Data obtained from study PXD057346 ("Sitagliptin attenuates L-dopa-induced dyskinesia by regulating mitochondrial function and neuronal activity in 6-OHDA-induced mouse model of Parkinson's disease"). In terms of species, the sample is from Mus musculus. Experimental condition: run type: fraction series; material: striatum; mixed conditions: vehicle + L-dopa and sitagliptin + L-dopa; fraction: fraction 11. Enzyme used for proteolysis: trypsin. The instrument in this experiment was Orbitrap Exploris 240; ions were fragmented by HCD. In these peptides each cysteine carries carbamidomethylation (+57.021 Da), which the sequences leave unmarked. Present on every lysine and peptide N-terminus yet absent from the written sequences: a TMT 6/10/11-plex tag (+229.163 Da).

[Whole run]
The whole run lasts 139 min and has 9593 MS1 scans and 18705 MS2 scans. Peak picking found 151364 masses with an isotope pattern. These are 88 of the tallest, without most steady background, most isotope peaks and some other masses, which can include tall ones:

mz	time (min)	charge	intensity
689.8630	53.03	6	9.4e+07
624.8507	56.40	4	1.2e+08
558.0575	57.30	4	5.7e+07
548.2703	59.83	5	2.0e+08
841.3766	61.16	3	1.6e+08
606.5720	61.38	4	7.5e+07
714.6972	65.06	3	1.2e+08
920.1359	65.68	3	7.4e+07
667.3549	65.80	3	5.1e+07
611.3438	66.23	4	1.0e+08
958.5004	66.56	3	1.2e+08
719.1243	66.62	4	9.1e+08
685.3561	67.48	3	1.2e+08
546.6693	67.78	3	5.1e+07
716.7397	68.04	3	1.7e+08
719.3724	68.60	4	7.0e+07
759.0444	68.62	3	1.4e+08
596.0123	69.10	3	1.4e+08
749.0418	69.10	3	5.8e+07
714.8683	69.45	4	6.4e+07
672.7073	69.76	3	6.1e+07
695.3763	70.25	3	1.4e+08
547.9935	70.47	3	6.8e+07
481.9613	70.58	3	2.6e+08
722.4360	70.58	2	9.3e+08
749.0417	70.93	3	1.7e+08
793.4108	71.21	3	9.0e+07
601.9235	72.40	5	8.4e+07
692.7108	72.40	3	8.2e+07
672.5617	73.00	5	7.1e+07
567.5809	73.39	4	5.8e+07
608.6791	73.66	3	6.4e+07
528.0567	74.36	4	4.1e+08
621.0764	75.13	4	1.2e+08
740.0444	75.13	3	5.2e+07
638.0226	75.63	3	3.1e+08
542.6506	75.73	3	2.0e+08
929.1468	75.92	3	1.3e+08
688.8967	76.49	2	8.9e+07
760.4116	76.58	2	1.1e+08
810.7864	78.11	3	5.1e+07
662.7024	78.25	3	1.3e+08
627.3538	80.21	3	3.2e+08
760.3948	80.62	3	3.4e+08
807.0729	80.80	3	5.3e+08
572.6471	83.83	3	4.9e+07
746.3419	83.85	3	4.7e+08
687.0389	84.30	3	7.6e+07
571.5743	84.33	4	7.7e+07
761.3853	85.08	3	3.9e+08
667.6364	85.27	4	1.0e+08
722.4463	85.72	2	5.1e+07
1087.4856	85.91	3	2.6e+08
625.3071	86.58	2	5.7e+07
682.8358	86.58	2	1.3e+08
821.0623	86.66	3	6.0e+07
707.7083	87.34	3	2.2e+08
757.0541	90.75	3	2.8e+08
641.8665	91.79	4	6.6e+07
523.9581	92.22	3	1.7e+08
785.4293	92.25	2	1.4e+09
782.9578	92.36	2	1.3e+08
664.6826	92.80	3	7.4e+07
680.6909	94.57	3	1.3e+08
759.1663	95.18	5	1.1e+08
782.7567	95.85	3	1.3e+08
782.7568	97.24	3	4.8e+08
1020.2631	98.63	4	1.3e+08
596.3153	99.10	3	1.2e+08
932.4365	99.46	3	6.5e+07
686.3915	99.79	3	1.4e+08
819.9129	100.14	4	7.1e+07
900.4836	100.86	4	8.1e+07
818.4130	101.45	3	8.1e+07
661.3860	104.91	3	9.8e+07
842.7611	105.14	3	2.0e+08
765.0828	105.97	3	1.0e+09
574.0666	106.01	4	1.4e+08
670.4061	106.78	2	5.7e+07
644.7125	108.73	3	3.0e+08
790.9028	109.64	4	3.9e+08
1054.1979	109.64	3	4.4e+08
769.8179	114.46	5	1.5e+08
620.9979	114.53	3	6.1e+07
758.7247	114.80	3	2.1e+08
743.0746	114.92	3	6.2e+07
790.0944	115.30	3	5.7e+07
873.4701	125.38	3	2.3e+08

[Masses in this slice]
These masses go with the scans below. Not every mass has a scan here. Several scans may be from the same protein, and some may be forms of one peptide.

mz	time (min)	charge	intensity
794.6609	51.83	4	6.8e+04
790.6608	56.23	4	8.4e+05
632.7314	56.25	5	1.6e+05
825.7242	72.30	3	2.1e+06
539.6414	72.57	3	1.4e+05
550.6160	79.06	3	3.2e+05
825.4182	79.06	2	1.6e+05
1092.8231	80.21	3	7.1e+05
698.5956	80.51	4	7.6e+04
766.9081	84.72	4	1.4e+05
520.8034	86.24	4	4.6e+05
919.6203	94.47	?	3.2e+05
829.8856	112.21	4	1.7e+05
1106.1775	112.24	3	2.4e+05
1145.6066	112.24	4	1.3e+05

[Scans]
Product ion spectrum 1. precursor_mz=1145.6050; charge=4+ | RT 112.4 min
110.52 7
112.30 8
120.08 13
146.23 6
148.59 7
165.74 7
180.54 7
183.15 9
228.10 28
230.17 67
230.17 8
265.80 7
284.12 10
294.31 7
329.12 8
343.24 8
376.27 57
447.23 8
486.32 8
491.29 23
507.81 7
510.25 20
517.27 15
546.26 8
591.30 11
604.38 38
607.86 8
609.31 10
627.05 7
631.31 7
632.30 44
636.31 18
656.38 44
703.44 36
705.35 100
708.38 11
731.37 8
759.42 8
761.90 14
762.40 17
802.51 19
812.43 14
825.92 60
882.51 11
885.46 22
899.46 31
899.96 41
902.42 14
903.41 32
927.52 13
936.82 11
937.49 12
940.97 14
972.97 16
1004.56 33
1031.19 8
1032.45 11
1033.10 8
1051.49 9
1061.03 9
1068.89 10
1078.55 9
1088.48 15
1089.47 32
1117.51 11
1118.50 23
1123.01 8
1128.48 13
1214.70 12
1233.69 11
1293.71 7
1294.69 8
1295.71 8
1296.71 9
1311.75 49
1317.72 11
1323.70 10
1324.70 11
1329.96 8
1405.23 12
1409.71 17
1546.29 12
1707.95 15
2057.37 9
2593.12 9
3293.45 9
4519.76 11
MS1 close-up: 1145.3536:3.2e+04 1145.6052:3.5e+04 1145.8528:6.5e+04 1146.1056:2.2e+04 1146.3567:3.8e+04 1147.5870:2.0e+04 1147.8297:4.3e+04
Possible identities: {"QYDREFLLDIQFM(+15.99)PACIQKPEGLPPISDVVLDK selected as M+1": "near certain"}
Source protein: Eukaryotic translation initiation factor 4 gamma 3 (Eif4g3, Q80XI3)
Ions assigned: y(1)+ +K 376.27, y(2)+ +D 491.29, y(3)+ +L 604.38, y(4)+ +V 703.44, y(5)+ +V 802.51, y(7)+ +SD 1004.56, y(9)+ +PI 1214.70, y(9)++ 607.86, y(10)+ +P 1311.75, y(10)++ 656.38, y(14)+ 1707.95, y(15)++ +K 1033.10, y(18)++ +CIQ 1233.69, y(20)++ +PA 1317.72, b(3)+ +QYD 636.31, b(7)++ 591.30, b(8)+ +L 1294.69, b(9)+ +D 1409.71, b(9)++ 705.35, b(10)++ +I 761.90, b(11)++ +Q 825.92, b(12)++ +F 899.46, b(13)++ +M(+15.99) 972.97, b(6)-NH3+ 1051.49, int PEG 284.12, int PAC 329.12, int QK 486.32, int PPISD 510.25, int PPISDV 609.31, int CIQK 759.42, int PACIQK 927.52, immonium F 120.08, whole tag 230.17, b(10)++ iso1 762.40, b(12)++ iso1 899.96, b(8)+ iso1 1295.71, b(8)+ iso2 1296.71

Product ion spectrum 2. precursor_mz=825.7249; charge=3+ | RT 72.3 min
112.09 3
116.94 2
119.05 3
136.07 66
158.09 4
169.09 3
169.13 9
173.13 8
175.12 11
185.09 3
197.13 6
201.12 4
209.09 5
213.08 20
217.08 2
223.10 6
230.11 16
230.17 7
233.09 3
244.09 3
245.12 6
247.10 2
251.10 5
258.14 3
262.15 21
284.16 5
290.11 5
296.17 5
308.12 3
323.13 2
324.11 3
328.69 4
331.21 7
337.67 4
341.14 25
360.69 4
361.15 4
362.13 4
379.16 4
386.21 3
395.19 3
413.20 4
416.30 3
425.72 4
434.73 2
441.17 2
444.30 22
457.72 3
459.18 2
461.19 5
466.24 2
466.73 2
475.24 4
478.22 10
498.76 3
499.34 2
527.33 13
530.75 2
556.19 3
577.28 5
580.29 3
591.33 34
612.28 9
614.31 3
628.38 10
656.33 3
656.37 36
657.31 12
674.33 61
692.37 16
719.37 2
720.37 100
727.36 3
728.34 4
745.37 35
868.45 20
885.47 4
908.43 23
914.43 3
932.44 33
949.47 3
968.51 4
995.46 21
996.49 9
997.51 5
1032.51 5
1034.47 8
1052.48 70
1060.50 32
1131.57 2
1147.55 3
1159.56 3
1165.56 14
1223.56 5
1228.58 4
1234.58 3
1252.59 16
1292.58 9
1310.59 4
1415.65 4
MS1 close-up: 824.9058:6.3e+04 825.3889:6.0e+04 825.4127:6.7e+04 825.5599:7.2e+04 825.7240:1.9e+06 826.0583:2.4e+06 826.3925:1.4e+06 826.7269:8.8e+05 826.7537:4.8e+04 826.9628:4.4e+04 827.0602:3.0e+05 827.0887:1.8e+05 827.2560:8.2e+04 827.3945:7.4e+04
Possible identities: {"TLM(+15.99)EPDQYSLGSYAPVSESR": "near certain"}
Source protein: Rap guanine nucleotide exchange factor 2 (Rapgef2, Q8CHG7)
Ions assigned: y(1)+ +R 175.12, y(2)+ +S 262.15, y(4)+ +SE 478.22, y(5)+ +V 577.28, y(6)+ +P 674.33, y(6)++ 337.67, y(7)+ +A 745.37, y(8)+ +Y 908.43, y(9)+ +S 995.46, y(10)+ +G 1052.48, y(11)+ +L 1165.56, y(12)+ +S 1252.59, y(13)+ +Y 1415.65, b(1)+ +T 331.21, b(2)+ +L 444.30, b(3)+ +M(+15.99) 591.33, b(4)+ +E 720.37, b(6)+ +PD 932.44, b(7)+ +Q 1060.50, b(8)+ +Y 1223.56, b(9)+ +S 1310.59, y(1)-NH3+ 158.09, y(2)-NH3+ 245.12, y(4)-NH3+ 461.19, y(6)-H2O+ 656.33, y(6)-NH3+ 657.31, y(7)-H2O+ 727.36, y(7)-NH3+ 728.34, y(10)-H2O+ 1034.47, y(11)-H2O+ 1147.55, y(12)-H2O+ 1234.58, b(3)-CH4SO+ 527.33, b(4)-CH4SO+ 656.37, b(6)-CH4SO+ 868.45, b(6)-H2O+ 914.43, b(8)-CH4SO+ 1159.56, b(9)-H2O+ 1292.58, a(2)+ 416.30, a(4)+ 692.37, a(7)+ 1032.51, int AP 169.09, int PV-CO 169.13, int SL-CO 173.13, int PD-CO 185.09, int PV 197.13, int SL 201.12, int PD 213.08, int SE 217.08, int YS-CO 223.10, int YS-H2O 233.09, int DQ 244.09, int YS 251.10, int SLG 258.14, int PVS 284.16, int GSY-H2O 290.11, int GSY 308.12, int PDQ 341.14, int QYS-H2O 361.15, int QYS 379.16, int PVSE 413.20, immonium R-NH3 112.09, immonium Y 136.07, whole tag 230.17

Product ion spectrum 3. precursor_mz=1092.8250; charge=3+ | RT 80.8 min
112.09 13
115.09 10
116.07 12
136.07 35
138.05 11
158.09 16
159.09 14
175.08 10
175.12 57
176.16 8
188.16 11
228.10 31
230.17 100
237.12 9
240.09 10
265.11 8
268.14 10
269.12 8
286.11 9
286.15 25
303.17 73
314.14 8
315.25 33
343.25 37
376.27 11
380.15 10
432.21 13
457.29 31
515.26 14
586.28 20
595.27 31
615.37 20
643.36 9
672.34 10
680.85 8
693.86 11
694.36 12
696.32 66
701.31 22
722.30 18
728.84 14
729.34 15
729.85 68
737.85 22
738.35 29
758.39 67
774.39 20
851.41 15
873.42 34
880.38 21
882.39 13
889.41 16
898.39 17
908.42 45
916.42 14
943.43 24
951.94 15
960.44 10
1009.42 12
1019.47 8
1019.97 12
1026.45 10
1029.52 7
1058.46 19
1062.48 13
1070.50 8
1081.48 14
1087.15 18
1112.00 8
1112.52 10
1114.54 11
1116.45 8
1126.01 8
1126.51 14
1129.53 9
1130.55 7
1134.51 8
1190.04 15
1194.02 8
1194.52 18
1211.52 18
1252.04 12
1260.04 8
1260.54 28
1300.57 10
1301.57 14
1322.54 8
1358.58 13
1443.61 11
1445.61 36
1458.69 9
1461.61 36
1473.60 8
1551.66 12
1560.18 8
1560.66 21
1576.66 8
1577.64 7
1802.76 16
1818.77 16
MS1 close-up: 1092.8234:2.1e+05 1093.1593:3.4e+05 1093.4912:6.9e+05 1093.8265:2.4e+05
Possible identities: unidentified

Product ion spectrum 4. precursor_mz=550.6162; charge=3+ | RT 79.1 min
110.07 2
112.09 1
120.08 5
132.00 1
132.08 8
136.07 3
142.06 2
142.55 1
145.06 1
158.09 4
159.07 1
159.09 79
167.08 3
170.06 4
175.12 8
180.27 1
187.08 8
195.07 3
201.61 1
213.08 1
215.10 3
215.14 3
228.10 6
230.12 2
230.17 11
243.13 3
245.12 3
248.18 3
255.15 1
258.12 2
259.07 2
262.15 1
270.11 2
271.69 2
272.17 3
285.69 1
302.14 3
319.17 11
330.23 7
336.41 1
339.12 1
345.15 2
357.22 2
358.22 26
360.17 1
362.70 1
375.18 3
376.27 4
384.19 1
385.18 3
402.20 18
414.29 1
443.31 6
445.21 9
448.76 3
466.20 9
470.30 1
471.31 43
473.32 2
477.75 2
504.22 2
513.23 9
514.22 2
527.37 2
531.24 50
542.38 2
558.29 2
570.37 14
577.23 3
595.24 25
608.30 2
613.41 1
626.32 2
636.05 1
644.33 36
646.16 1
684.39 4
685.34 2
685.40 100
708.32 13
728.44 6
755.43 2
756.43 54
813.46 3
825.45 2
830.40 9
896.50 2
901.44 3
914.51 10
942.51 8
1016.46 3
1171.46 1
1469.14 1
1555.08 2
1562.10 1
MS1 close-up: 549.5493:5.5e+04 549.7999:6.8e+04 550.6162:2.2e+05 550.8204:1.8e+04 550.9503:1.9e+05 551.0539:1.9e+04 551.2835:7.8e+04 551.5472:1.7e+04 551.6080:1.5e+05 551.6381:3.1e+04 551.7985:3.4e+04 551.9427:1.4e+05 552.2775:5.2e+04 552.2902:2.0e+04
Possible identities: {"QLVDAWIEM(+15.99)GSR": "near certain"}
Source protein: Vacuolar protein sorting-associated protein 18 homolog (Vps18, Q8R307)
Ions assigned: y(1)+ +R 175.12, y(2)+ +S 262.15, y(3)+ +G 319.17, y(4)+ +M(+15.99) 466.20, y(5)+ +E 595.24, y(6)+ +I 708.32, b(1)+ +Q 358.22, b(2)+ +L 471.31, b(3)+ +V 570.37, b(4)+ +D 685.40, b(5)+ +A 756.43, b(6)+ +W 942.51, y(1)-NH3+ 158.09, y(2)-NH3+ 245.12, y(3)-NH3+ 302.14, y(4)-CH4SO+ 402.20, y(5)-CH4SO+ 531.24, y(5)-H2O+ 577.23, y(6)-CH4SO+ 644.33, y(7)-CH4SO+ 830.40, y(8)-CH4SO+ 901.44, y(9)-CH4SO+ 1016.46, a(1)+ 330.23, a(2)+ 443.31, a(3)+ 542.38, a(5)+ 728.44, a(6)+ 914.51, int GS 145.06, int VD 215.10, int IE-CO 215.14, int AW-CO 230.12, int IE 243.13, int AW 258.12, immonium R-NH3 112.09, immonium W 159.09, whole tag 230.17

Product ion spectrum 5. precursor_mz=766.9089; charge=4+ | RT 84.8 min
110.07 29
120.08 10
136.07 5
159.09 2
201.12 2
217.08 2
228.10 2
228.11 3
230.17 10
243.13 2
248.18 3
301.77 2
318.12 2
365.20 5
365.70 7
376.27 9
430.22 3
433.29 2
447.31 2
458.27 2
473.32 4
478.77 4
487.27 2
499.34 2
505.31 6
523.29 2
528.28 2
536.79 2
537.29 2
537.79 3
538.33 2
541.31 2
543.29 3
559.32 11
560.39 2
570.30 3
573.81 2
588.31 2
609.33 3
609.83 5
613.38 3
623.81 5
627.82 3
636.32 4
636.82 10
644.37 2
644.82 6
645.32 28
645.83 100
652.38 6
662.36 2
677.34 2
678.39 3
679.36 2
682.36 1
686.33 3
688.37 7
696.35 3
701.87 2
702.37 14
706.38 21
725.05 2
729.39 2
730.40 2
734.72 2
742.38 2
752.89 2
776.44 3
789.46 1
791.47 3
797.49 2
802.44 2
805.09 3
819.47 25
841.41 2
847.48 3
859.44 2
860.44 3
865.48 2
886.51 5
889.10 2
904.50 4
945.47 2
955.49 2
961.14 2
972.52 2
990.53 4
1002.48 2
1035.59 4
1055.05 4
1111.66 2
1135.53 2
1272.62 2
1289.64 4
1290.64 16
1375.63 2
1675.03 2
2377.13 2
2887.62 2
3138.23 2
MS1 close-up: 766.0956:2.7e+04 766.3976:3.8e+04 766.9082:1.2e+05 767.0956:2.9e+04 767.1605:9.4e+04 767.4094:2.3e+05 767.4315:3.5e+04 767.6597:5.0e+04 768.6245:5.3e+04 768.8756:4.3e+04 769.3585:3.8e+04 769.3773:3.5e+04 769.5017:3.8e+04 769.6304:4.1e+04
Possible identities: {"DLTFLHEGNDSKVDGLVNFEK": "near certain"}
Source protein: Rap guanine nucleotide exchange factor 2 (Rapgef2, Q8CHG7)
Ions assigned: y(1)+ +K 376.27, y(2)+ +E 505.31, y(3)+ +F 652.38, y(5)+ +VN 865.48, y(7)+ +GL 1035.59, y(11)++ 847.48, y(14)++ +GND 990.53, y(15)++ +E 1055.05, b(2)+ +DL 458.27, b(3)+ +T 559.32, b(4)+ +F 706.38, b(5)+ +L 819.47, b(6)++ +H 478.77, b(7)++ +E 543.29, b(10)++ +GND 686.33, b(14)+++ 677.34, b(15)+++ +G 696.35, b(18)+++ +LVN 805.09, b(3)-H2O+ 541.31, b(4)-H2O+ 688.37, a(4)+ 678.39, a(5)+ 791.47, immonium H 110.07, immonium F 120.08, whole tag 230.17

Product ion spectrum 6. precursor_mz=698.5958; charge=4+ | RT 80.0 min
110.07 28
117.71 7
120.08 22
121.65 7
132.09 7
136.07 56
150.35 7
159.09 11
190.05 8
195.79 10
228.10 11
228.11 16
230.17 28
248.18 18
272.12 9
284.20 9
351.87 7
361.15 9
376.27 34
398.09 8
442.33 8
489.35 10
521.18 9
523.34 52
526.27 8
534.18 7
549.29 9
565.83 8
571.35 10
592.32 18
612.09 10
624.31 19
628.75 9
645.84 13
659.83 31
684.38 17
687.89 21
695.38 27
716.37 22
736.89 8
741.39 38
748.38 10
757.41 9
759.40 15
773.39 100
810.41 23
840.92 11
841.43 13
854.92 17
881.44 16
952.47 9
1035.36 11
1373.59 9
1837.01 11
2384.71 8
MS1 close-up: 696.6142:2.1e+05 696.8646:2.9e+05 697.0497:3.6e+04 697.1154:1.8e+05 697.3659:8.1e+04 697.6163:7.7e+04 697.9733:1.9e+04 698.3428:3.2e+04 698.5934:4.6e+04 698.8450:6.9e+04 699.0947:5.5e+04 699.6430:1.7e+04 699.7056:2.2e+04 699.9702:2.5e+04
Possible identities: {"FPNRLNM(+15.99)EAINYMAADGDFK": "near certain"}
Source protein: Galectin-1 (Lgals1, P16045)
Ions assigned: y(1)+ +K 376.27, y(2)+ +F 523.34, y(4)+ +GD 695.38, y(5)+ +D 810.41, y(6)+ +A 881.44, y(7)+ +A 952.47, b(8)++ 624.31, b(9)++ +A 659.83, b(10)++ +I 716.37, b(11)++ +N 773.39, b(12)++ +Y 854.92, immonium F 120.08, immonium Y 136.07, whole tag 230.17

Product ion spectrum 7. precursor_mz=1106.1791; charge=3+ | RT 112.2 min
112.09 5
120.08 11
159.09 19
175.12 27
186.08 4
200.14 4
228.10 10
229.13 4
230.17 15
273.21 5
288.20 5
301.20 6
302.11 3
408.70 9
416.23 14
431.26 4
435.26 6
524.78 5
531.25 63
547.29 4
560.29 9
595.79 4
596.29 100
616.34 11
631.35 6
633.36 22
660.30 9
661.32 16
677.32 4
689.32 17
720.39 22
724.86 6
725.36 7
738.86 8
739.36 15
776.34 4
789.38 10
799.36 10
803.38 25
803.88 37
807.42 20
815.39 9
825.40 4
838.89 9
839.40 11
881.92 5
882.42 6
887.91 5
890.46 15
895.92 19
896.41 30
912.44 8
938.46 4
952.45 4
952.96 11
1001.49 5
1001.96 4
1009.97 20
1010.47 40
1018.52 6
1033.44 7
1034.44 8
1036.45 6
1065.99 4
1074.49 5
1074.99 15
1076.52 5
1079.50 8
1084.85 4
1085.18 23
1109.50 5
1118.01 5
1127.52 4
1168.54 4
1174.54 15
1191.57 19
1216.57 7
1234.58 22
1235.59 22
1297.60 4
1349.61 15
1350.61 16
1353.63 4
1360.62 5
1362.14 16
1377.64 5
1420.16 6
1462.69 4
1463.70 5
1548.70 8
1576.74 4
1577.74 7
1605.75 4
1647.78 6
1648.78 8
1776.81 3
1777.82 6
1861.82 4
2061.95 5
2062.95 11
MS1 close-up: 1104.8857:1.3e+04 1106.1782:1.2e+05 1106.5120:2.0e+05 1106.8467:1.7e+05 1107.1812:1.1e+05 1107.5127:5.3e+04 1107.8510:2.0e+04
Possible identities: {"ADDERIFDWVEANLDESQM(+15.99)SSPTFLR": "near certain"}
Source protein: Eukaryotic translation initiation factor 4 gamma 3 (Eif4g3, Q80XI3)
Ions assigned: y(1)+ +R 175.12, y(2)+ +L 288.20, y(3)+ +F 435.26, y(5)+ +PT 633.36, y(6)+ +S 720.39, y(7)+ +S 807.42, b(1)+ +A 301.20, b(2)+ +D 416.23, b(3)+ +D 531.25, b(4)+ +E 660.30, b(5)++ +R 408.70, b(8)+ +IFD 1191.57, b(8)++ 596.29, b(9)+ +W 1377.64, b(9)++ 689.32, b(10)++ +V 738.86, b(11)+ +E 1605.75, b(11)++ 803.38, b(12)++ +A 838.89, b(13)++ +N 895.92, b(14)++ +L 952.45, b(15)++ +D 1009.97, b(16)++ +E 1074.49, b(17)++ +S 1118.01, y(5)-NH3+ 616.34, y(8)-CH4SO+ 890.46, y(9)-CH4SO+ 1018.52, y(11)-CH4SO+ 1234.58, y(12)-CH4SO+ 1349.61, y(13)-CH4SO+ 1462.69, y(14)-CH4SO+ 1576.74, y(15)-CH4SO+ 1647.78, y(16)-CH4SO+ 1776.81, y(18)-CH4SO+ 2061.95, b(5)-NH3+ 799.36, b(6)-NH3+ 912.44, b(8)-NH3+ 1174.54, b(9)-NH3+ 1360.62, b(16)-NH3++ 1065.99, b(17)-NH3++ 1109.50, a(1)+ 273.21, parent-CH4SO+++ 1084.85, int AN 186.08, int DW 302.11, immonium R-NH3 112.09, immonium F 120.08, immonium W 159.09, whole tag 230.17, b(11)++ iso1 803.88, b(12)++ iso1 839.40, b(13)++ iso1 896.41, b(15)++ iso1 1010.47, y(11)-CH4SO+ iso1 1235.59, y(12)-CH4SO+ iso1 1350.61, y(13)-CH4SO+ iso1 1463.70, y(14)-CH4SO+ iso1 1577.74, y(15)-CH4SO+ iso1 1648.78, y(16)-CH4SO+ iso1 1777.82, y(18)-CH4SO+ iso1 2062.95

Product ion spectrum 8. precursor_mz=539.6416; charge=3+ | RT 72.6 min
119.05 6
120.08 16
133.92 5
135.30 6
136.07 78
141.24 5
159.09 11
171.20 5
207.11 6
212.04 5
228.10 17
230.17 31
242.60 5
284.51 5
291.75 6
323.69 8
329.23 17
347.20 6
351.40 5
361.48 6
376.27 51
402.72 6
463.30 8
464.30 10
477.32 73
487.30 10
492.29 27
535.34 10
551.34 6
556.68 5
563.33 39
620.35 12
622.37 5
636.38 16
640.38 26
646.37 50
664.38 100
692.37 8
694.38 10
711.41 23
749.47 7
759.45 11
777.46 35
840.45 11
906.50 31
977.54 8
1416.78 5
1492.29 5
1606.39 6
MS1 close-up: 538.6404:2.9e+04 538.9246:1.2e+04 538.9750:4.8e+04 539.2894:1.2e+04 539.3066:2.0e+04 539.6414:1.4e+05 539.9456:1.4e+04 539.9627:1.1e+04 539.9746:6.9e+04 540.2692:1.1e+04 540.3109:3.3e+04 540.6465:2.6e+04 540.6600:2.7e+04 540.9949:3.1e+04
Possible identities: {"VYATLEAYTK": "near certain"}
Source protein: Retinoic acid receptor RXR-gamma (Rxrg, P28705)
Ions assigned: y(1)+ +K 376.27, y(2)+ +T 477.32, y(3)+ +Y 640.38, y(4)+ +A 711.41, y(5)+ +E 840.45, b(1)+ +V 329.23, b(2)+ +Y 492.29, b(3)+ +A 563.33, b(4)+ +T 664.38, b(5)+ +L 777.46, b(6)+ +E 906.50, b(7)+ +A 977.54, y(3)-H2O+ 622.37, y(4)-H2O++ 347.20, b(4)-H2O+ 646.37, b(5)-H2O+ 759.45, a(2)+ 464.30, a(3)+ 535.34, a(4)+ 636.38, a(5)+ 749.47, immonium Y 136.07, whole tag 230.17

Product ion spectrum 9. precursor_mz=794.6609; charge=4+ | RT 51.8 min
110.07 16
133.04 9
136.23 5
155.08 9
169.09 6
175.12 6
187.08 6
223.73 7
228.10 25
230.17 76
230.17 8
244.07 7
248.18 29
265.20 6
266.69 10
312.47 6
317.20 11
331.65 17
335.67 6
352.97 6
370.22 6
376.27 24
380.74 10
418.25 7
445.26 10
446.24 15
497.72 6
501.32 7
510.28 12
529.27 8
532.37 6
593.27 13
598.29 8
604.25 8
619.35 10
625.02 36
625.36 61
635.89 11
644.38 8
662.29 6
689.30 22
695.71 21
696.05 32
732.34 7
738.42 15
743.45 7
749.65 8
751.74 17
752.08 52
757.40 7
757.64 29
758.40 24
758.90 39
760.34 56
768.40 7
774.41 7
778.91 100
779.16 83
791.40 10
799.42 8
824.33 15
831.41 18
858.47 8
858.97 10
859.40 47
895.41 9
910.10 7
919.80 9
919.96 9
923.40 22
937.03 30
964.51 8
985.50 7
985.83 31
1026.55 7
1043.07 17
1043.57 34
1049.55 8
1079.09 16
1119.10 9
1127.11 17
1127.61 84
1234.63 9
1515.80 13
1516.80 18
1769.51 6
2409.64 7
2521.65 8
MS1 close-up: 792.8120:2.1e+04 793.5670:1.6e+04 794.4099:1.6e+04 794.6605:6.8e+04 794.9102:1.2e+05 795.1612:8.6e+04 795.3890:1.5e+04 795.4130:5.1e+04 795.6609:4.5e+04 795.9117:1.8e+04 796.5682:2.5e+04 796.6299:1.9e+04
Possible identities: {"SEM(+15.99)CAVPAPDKPALSEEEVERK": "near certain"}
Source protein: Eukaryotic translation initiation factor 4 gamma 3 (Eif4g3, Q80XI3)
Ions assigned: y(1)+ +K 376.27, y(2)+ +R 532.37, y(2)++ 266.69, y(4)++ +VE 380.74, y(5)++ +E 445.26, y(8)+ +SEE 1234.63, y(11)+ +PAL 1515.80, y(11)++ 758.40, y(12)++ +K 937.03, y(12)+++ 625.02, y(14)++ +PD 1043.07, y(14)+++ 695.71, y(16)++ +PA 1127.11, y(16)+++ 751.74, b(1)+ +S 317.20, b(2)+ +E 446.24, b(3)+ +M(+15.99) 593.27, b(5)+ +CA 824.33, b(6)+ +V 923.40, y(3)-NH3+ 644.38, y(4)-NH3+ 743.45, b(3)-CH4SO+ 529.27, b(4)-CH4SO+ 689.30, b(5)-CH4SO+ 760.34, b(6)-CH4SO+ 859.40, a(2)+ 418.25, a(6)+ 895.41, int PAPDK 738.42, immonium C(cam) 133.04, whole tag 230.17, y(12)+++ iso1 625.36, y(14)+++ iso1 696.05, y(11)++ iso1 758.90, y(14)++ iso1 1043.57, y(11)+ iso1 1516.80

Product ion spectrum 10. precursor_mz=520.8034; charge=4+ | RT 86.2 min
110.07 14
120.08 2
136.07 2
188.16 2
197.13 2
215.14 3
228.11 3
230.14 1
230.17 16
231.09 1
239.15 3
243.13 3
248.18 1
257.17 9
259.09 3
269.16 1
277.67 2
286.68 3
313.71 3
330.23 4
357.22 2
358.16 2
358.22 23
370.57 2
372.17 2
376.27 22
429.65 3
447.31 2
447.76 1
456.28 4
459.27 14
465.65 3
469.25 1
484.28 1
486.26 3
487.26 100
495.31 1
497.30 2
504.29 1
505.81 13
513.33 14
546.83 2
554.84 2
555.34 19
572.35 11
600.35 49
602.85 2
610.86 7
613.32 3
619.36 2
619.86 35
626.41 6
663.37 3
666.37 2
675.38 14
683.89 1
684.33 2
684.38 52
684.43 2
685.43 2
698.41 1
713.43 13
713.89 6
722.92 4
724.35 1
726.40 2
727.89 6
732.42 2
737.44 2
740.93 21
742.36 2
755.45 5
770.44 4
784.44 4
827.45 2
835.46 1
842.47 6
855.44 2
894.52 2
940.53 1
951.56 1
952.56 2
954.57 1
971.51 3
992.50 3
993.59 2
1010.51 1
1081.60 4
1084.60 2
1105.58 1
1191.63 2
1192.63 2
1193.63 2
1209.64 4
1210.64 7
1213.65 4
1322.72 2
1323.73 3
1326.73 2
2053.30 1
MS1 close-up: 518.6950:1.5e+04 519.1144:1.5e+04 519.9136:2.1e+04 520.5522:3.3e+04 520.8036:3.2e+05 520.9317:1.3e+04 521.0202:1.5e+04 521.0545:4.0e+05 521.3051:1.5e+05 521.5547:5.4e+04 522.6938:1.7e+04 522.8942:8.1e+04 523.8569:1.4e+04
Possible identities: {"QEILEEVVRELHK": "near certain"}
Source protein: Ena/VASP-like protein (Evl, P70429)
Ions assigned: y(1)+ +K 376.27, y(2)+ +H 513.33, y(2)++ 257.17, y(3)+ +L 626.41, y(3)++ 313.71, y(4)+ +E 755.45, y(5)++ +R 456.28, y(6)++ +V 505.81, y(7)++ +V 555.34, y(7)+++ 370.57, y(8)++ +E 619.86, y(9)++ +E 684.38, y(10)++ +L 740.93, b(1)+ +Q 358.22, b(2)+ +E 487.26, b(3)+ +I 600.35, b(4)+ +L 713.43, b(5)+ +E 842.47, b(6)+ +E 971.51, b(9)++ +VVR 663.37, b(10)++ +E 727.89, b(11)++ +L 784.44, y(2)-H2O+ 495.31, y(4)-H2O+ 737.44, y(5)-NH3+ 894.52, y(5)-NH3++ 447.76, y(6)-NH3+ 993.59, y(6)-NH3++ 497.30, y(7)-NH3++ 546.83, y(8)-H2O++ 610.86, y(9)-H2O++ 675.38, y(10)-NH3++ 732.42, b(2)-H2O+ 469.25, a(1)+ 330.23, a(2)+ 459.27, a(3)+ 572.35, a(4)+ 685.43, int EI-CO 215.14, int EE-CO 231.09, int EI 243.13, int EE 259.09, int EEV 358.16, int LEE 372.17, int EVVR 484.28, immonium H 110.07, whole tag 230.17

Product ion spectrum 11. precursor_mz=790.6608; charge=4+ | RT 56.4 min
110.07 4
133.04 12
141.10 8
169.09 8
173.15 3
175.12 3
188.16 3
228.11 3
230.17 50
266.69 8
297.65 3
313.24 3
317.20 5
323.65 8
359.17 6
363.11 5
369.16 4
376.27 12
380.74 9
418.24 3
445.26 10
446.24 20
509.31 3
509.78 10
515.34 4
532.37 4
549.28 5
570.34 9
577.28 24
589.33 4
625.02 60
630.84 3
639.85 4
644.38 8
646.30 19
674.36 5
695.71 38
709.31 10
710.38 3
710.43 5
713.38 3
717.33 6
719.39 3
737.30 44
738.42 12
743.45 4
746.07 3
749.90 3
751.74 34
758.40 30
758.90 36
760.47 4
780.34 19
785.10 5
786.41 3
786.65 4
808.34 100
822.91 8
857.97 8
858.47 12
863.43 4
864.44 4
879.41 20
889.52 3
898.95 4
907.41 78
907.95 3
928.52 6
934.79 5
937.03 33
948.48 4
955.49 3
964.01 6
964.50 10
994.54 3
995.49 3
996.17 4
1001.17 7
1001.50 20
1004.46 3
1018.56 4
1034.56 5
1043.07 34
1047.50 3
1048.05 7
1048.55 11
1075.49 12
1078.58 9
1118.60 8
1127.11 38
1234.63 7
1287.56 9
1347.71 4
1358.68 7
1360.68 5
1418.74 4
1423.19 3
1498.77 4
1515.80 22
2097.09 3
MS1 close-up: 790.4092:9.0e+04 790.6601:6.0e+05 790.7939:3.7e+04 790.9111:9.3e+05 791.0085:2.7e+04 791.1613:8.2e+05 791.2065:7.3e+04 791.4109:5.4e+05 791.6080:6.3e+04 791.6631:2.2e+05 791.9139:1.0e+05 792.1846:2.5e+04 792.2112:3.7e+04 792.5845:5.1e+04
Compared with scan 9, this peptide measures about 16.00 Da lighter. Shared peaks include scan 9's y(11)+, y(11)++, y(12)++, y(12)+++, y(14)++, y(14)+++, y(16)++ and y(16)+++. Moved by the same mass: that scan's b(3)+ to 577.28, b(5)+ to 808.34, b(6)+ to 907.41.
Possible identities: {"SEMCAVPAPDKPALSEEEVERK": "near certain"}
Source protein: Eukaryotic translation initiation factor 4 gamma 3 (Eif4g3, Q80XI3)
Ions assigned: y(1)+ +K 376.27, y(2)+ +R 532.37, y(2)++ 266.69, y(4)+ +VE 760.47, y(4)++ 380.74, y(5)+ +E 889.52, y(5)++ 445.26, y(6)+ +E 1018.56, y(6)++ 509.78, y(8)+ +SE 1234.63, y(9)+ +L 1347.71, y(9)++ 674.36, y(10)+ +A 1418.74, y(11)+ +P 1515.80, y(11)++ 758.40, y(12)++ +K 937.03, y(12)+++ 625.02, y(13)++ +D 994.54, y(14)++ +P 1043.07, y(14)+++ 695.71, y(15)++ +A 1078.58, y(15)+++ 719.39, y(16)++ +P 1127.11, y(16)+++ 751.74, y(21)+++ 948.48, b(1)+ +S 317.20, b(2)+ +E 446.24, b(3)+ +M 577.28, b(4)+ +C 737.30, b(5)+ +A 808.34, b(6)+ +V 907.41, b(7)+ +P 1004.46, b(8)+ +A 1075.49, b(10)+ +PD 1287.56, b(11)++ +K 822.91, y(2)-NH3+ 515.34, y(3)-NH3+ 644.38, y(4)-NH3+ 743.45, y(11)-NH3+ 1498.77, y(12)-NH3++ 928.52, y(14)-NH3++ 1034.56, y(16)-NH3++ 1118.60, a(2)+ 418.24, a(3)+ 549.28, a(4)+ 709.31, a(5)+ 780.34, a(6)+ 879.41, a(8)+ 1047.50, parent-NH3++++ 786.41, int PA-CO 141.10, int PA 169.09, int MCA 363.11, int PDK 570.34, int PAPDK 738.42, immonium C(cam) 133.04, whole tag 230.17, y(11)++ iso1 758.90, parent-NH3++++ iso1 786.65

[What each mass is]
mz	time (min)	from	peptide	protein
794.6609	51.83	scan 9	SEM(+15.99)CAVPAPDKPALSEEEVERK	Eif4g3
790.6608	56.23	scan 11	SEMCAVPAPDKPALSEEEVERK	Eif4g3
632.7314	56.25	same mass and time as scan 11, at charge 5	SEMCAVPAPDKPALSEEEVERK	Eif4g3
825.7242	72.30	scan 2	TLM(+15.99)EPDQYSLGSYAPVSESR	Rapgef2
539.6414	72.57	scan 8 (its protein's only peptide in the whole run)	VYATLEAYTK	Rxrg (rests on one peptide)
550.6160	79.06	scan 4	QLVDAWIEM(+15.99)GSR	Vps18
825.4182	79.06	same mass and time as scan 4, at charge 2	QLVDAWIEM(+15.99)GSR	Vps18
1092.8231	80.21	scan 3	unassigned	-
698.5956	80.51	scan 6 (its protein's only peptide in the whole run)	FPNRLNM(+15.99)EAINYMAADGDFK	Lgals1 (rests on one peptide)
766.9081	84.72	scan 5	DLTFLHEGNDSKVDGLVNFEK	Rapgef2
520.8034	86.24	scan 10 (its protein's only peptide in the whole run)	QEILEEVVRELHK	Evl (rests on one peptide)
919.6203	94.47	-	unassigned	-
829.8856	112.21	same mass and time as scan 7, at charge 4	ADDERIFDWVEANLDESQM(+15.99)SSPTFLR	Eif4g3
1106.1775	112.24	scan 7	ADDERIFDWVEANLDESQM(+15.99)SSPTFLR	Eif4g3
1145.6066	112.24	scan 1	QYDREFLLDIQFM(+15.99)PACIQKPEGLPPISDVVLDK selected as M+1	Eif4g3

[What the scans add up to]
- Scans 1, 7, 9 and 11: 3 peptides of Eukaryotic translation initiation factor 4 gamma 3 (Eif4g3, Q80XI3). These scans cover residues 618-650, 1198-1219 and 1433-1458 of its 1579 residues.
- Scans 2 and 5: 2 peptides of Rap guanine nucleotide exchange factor 2 (Rapgef2, Q8CHG7). These scans cover residues 876-896 and 1192-1211 of its 1496 residues.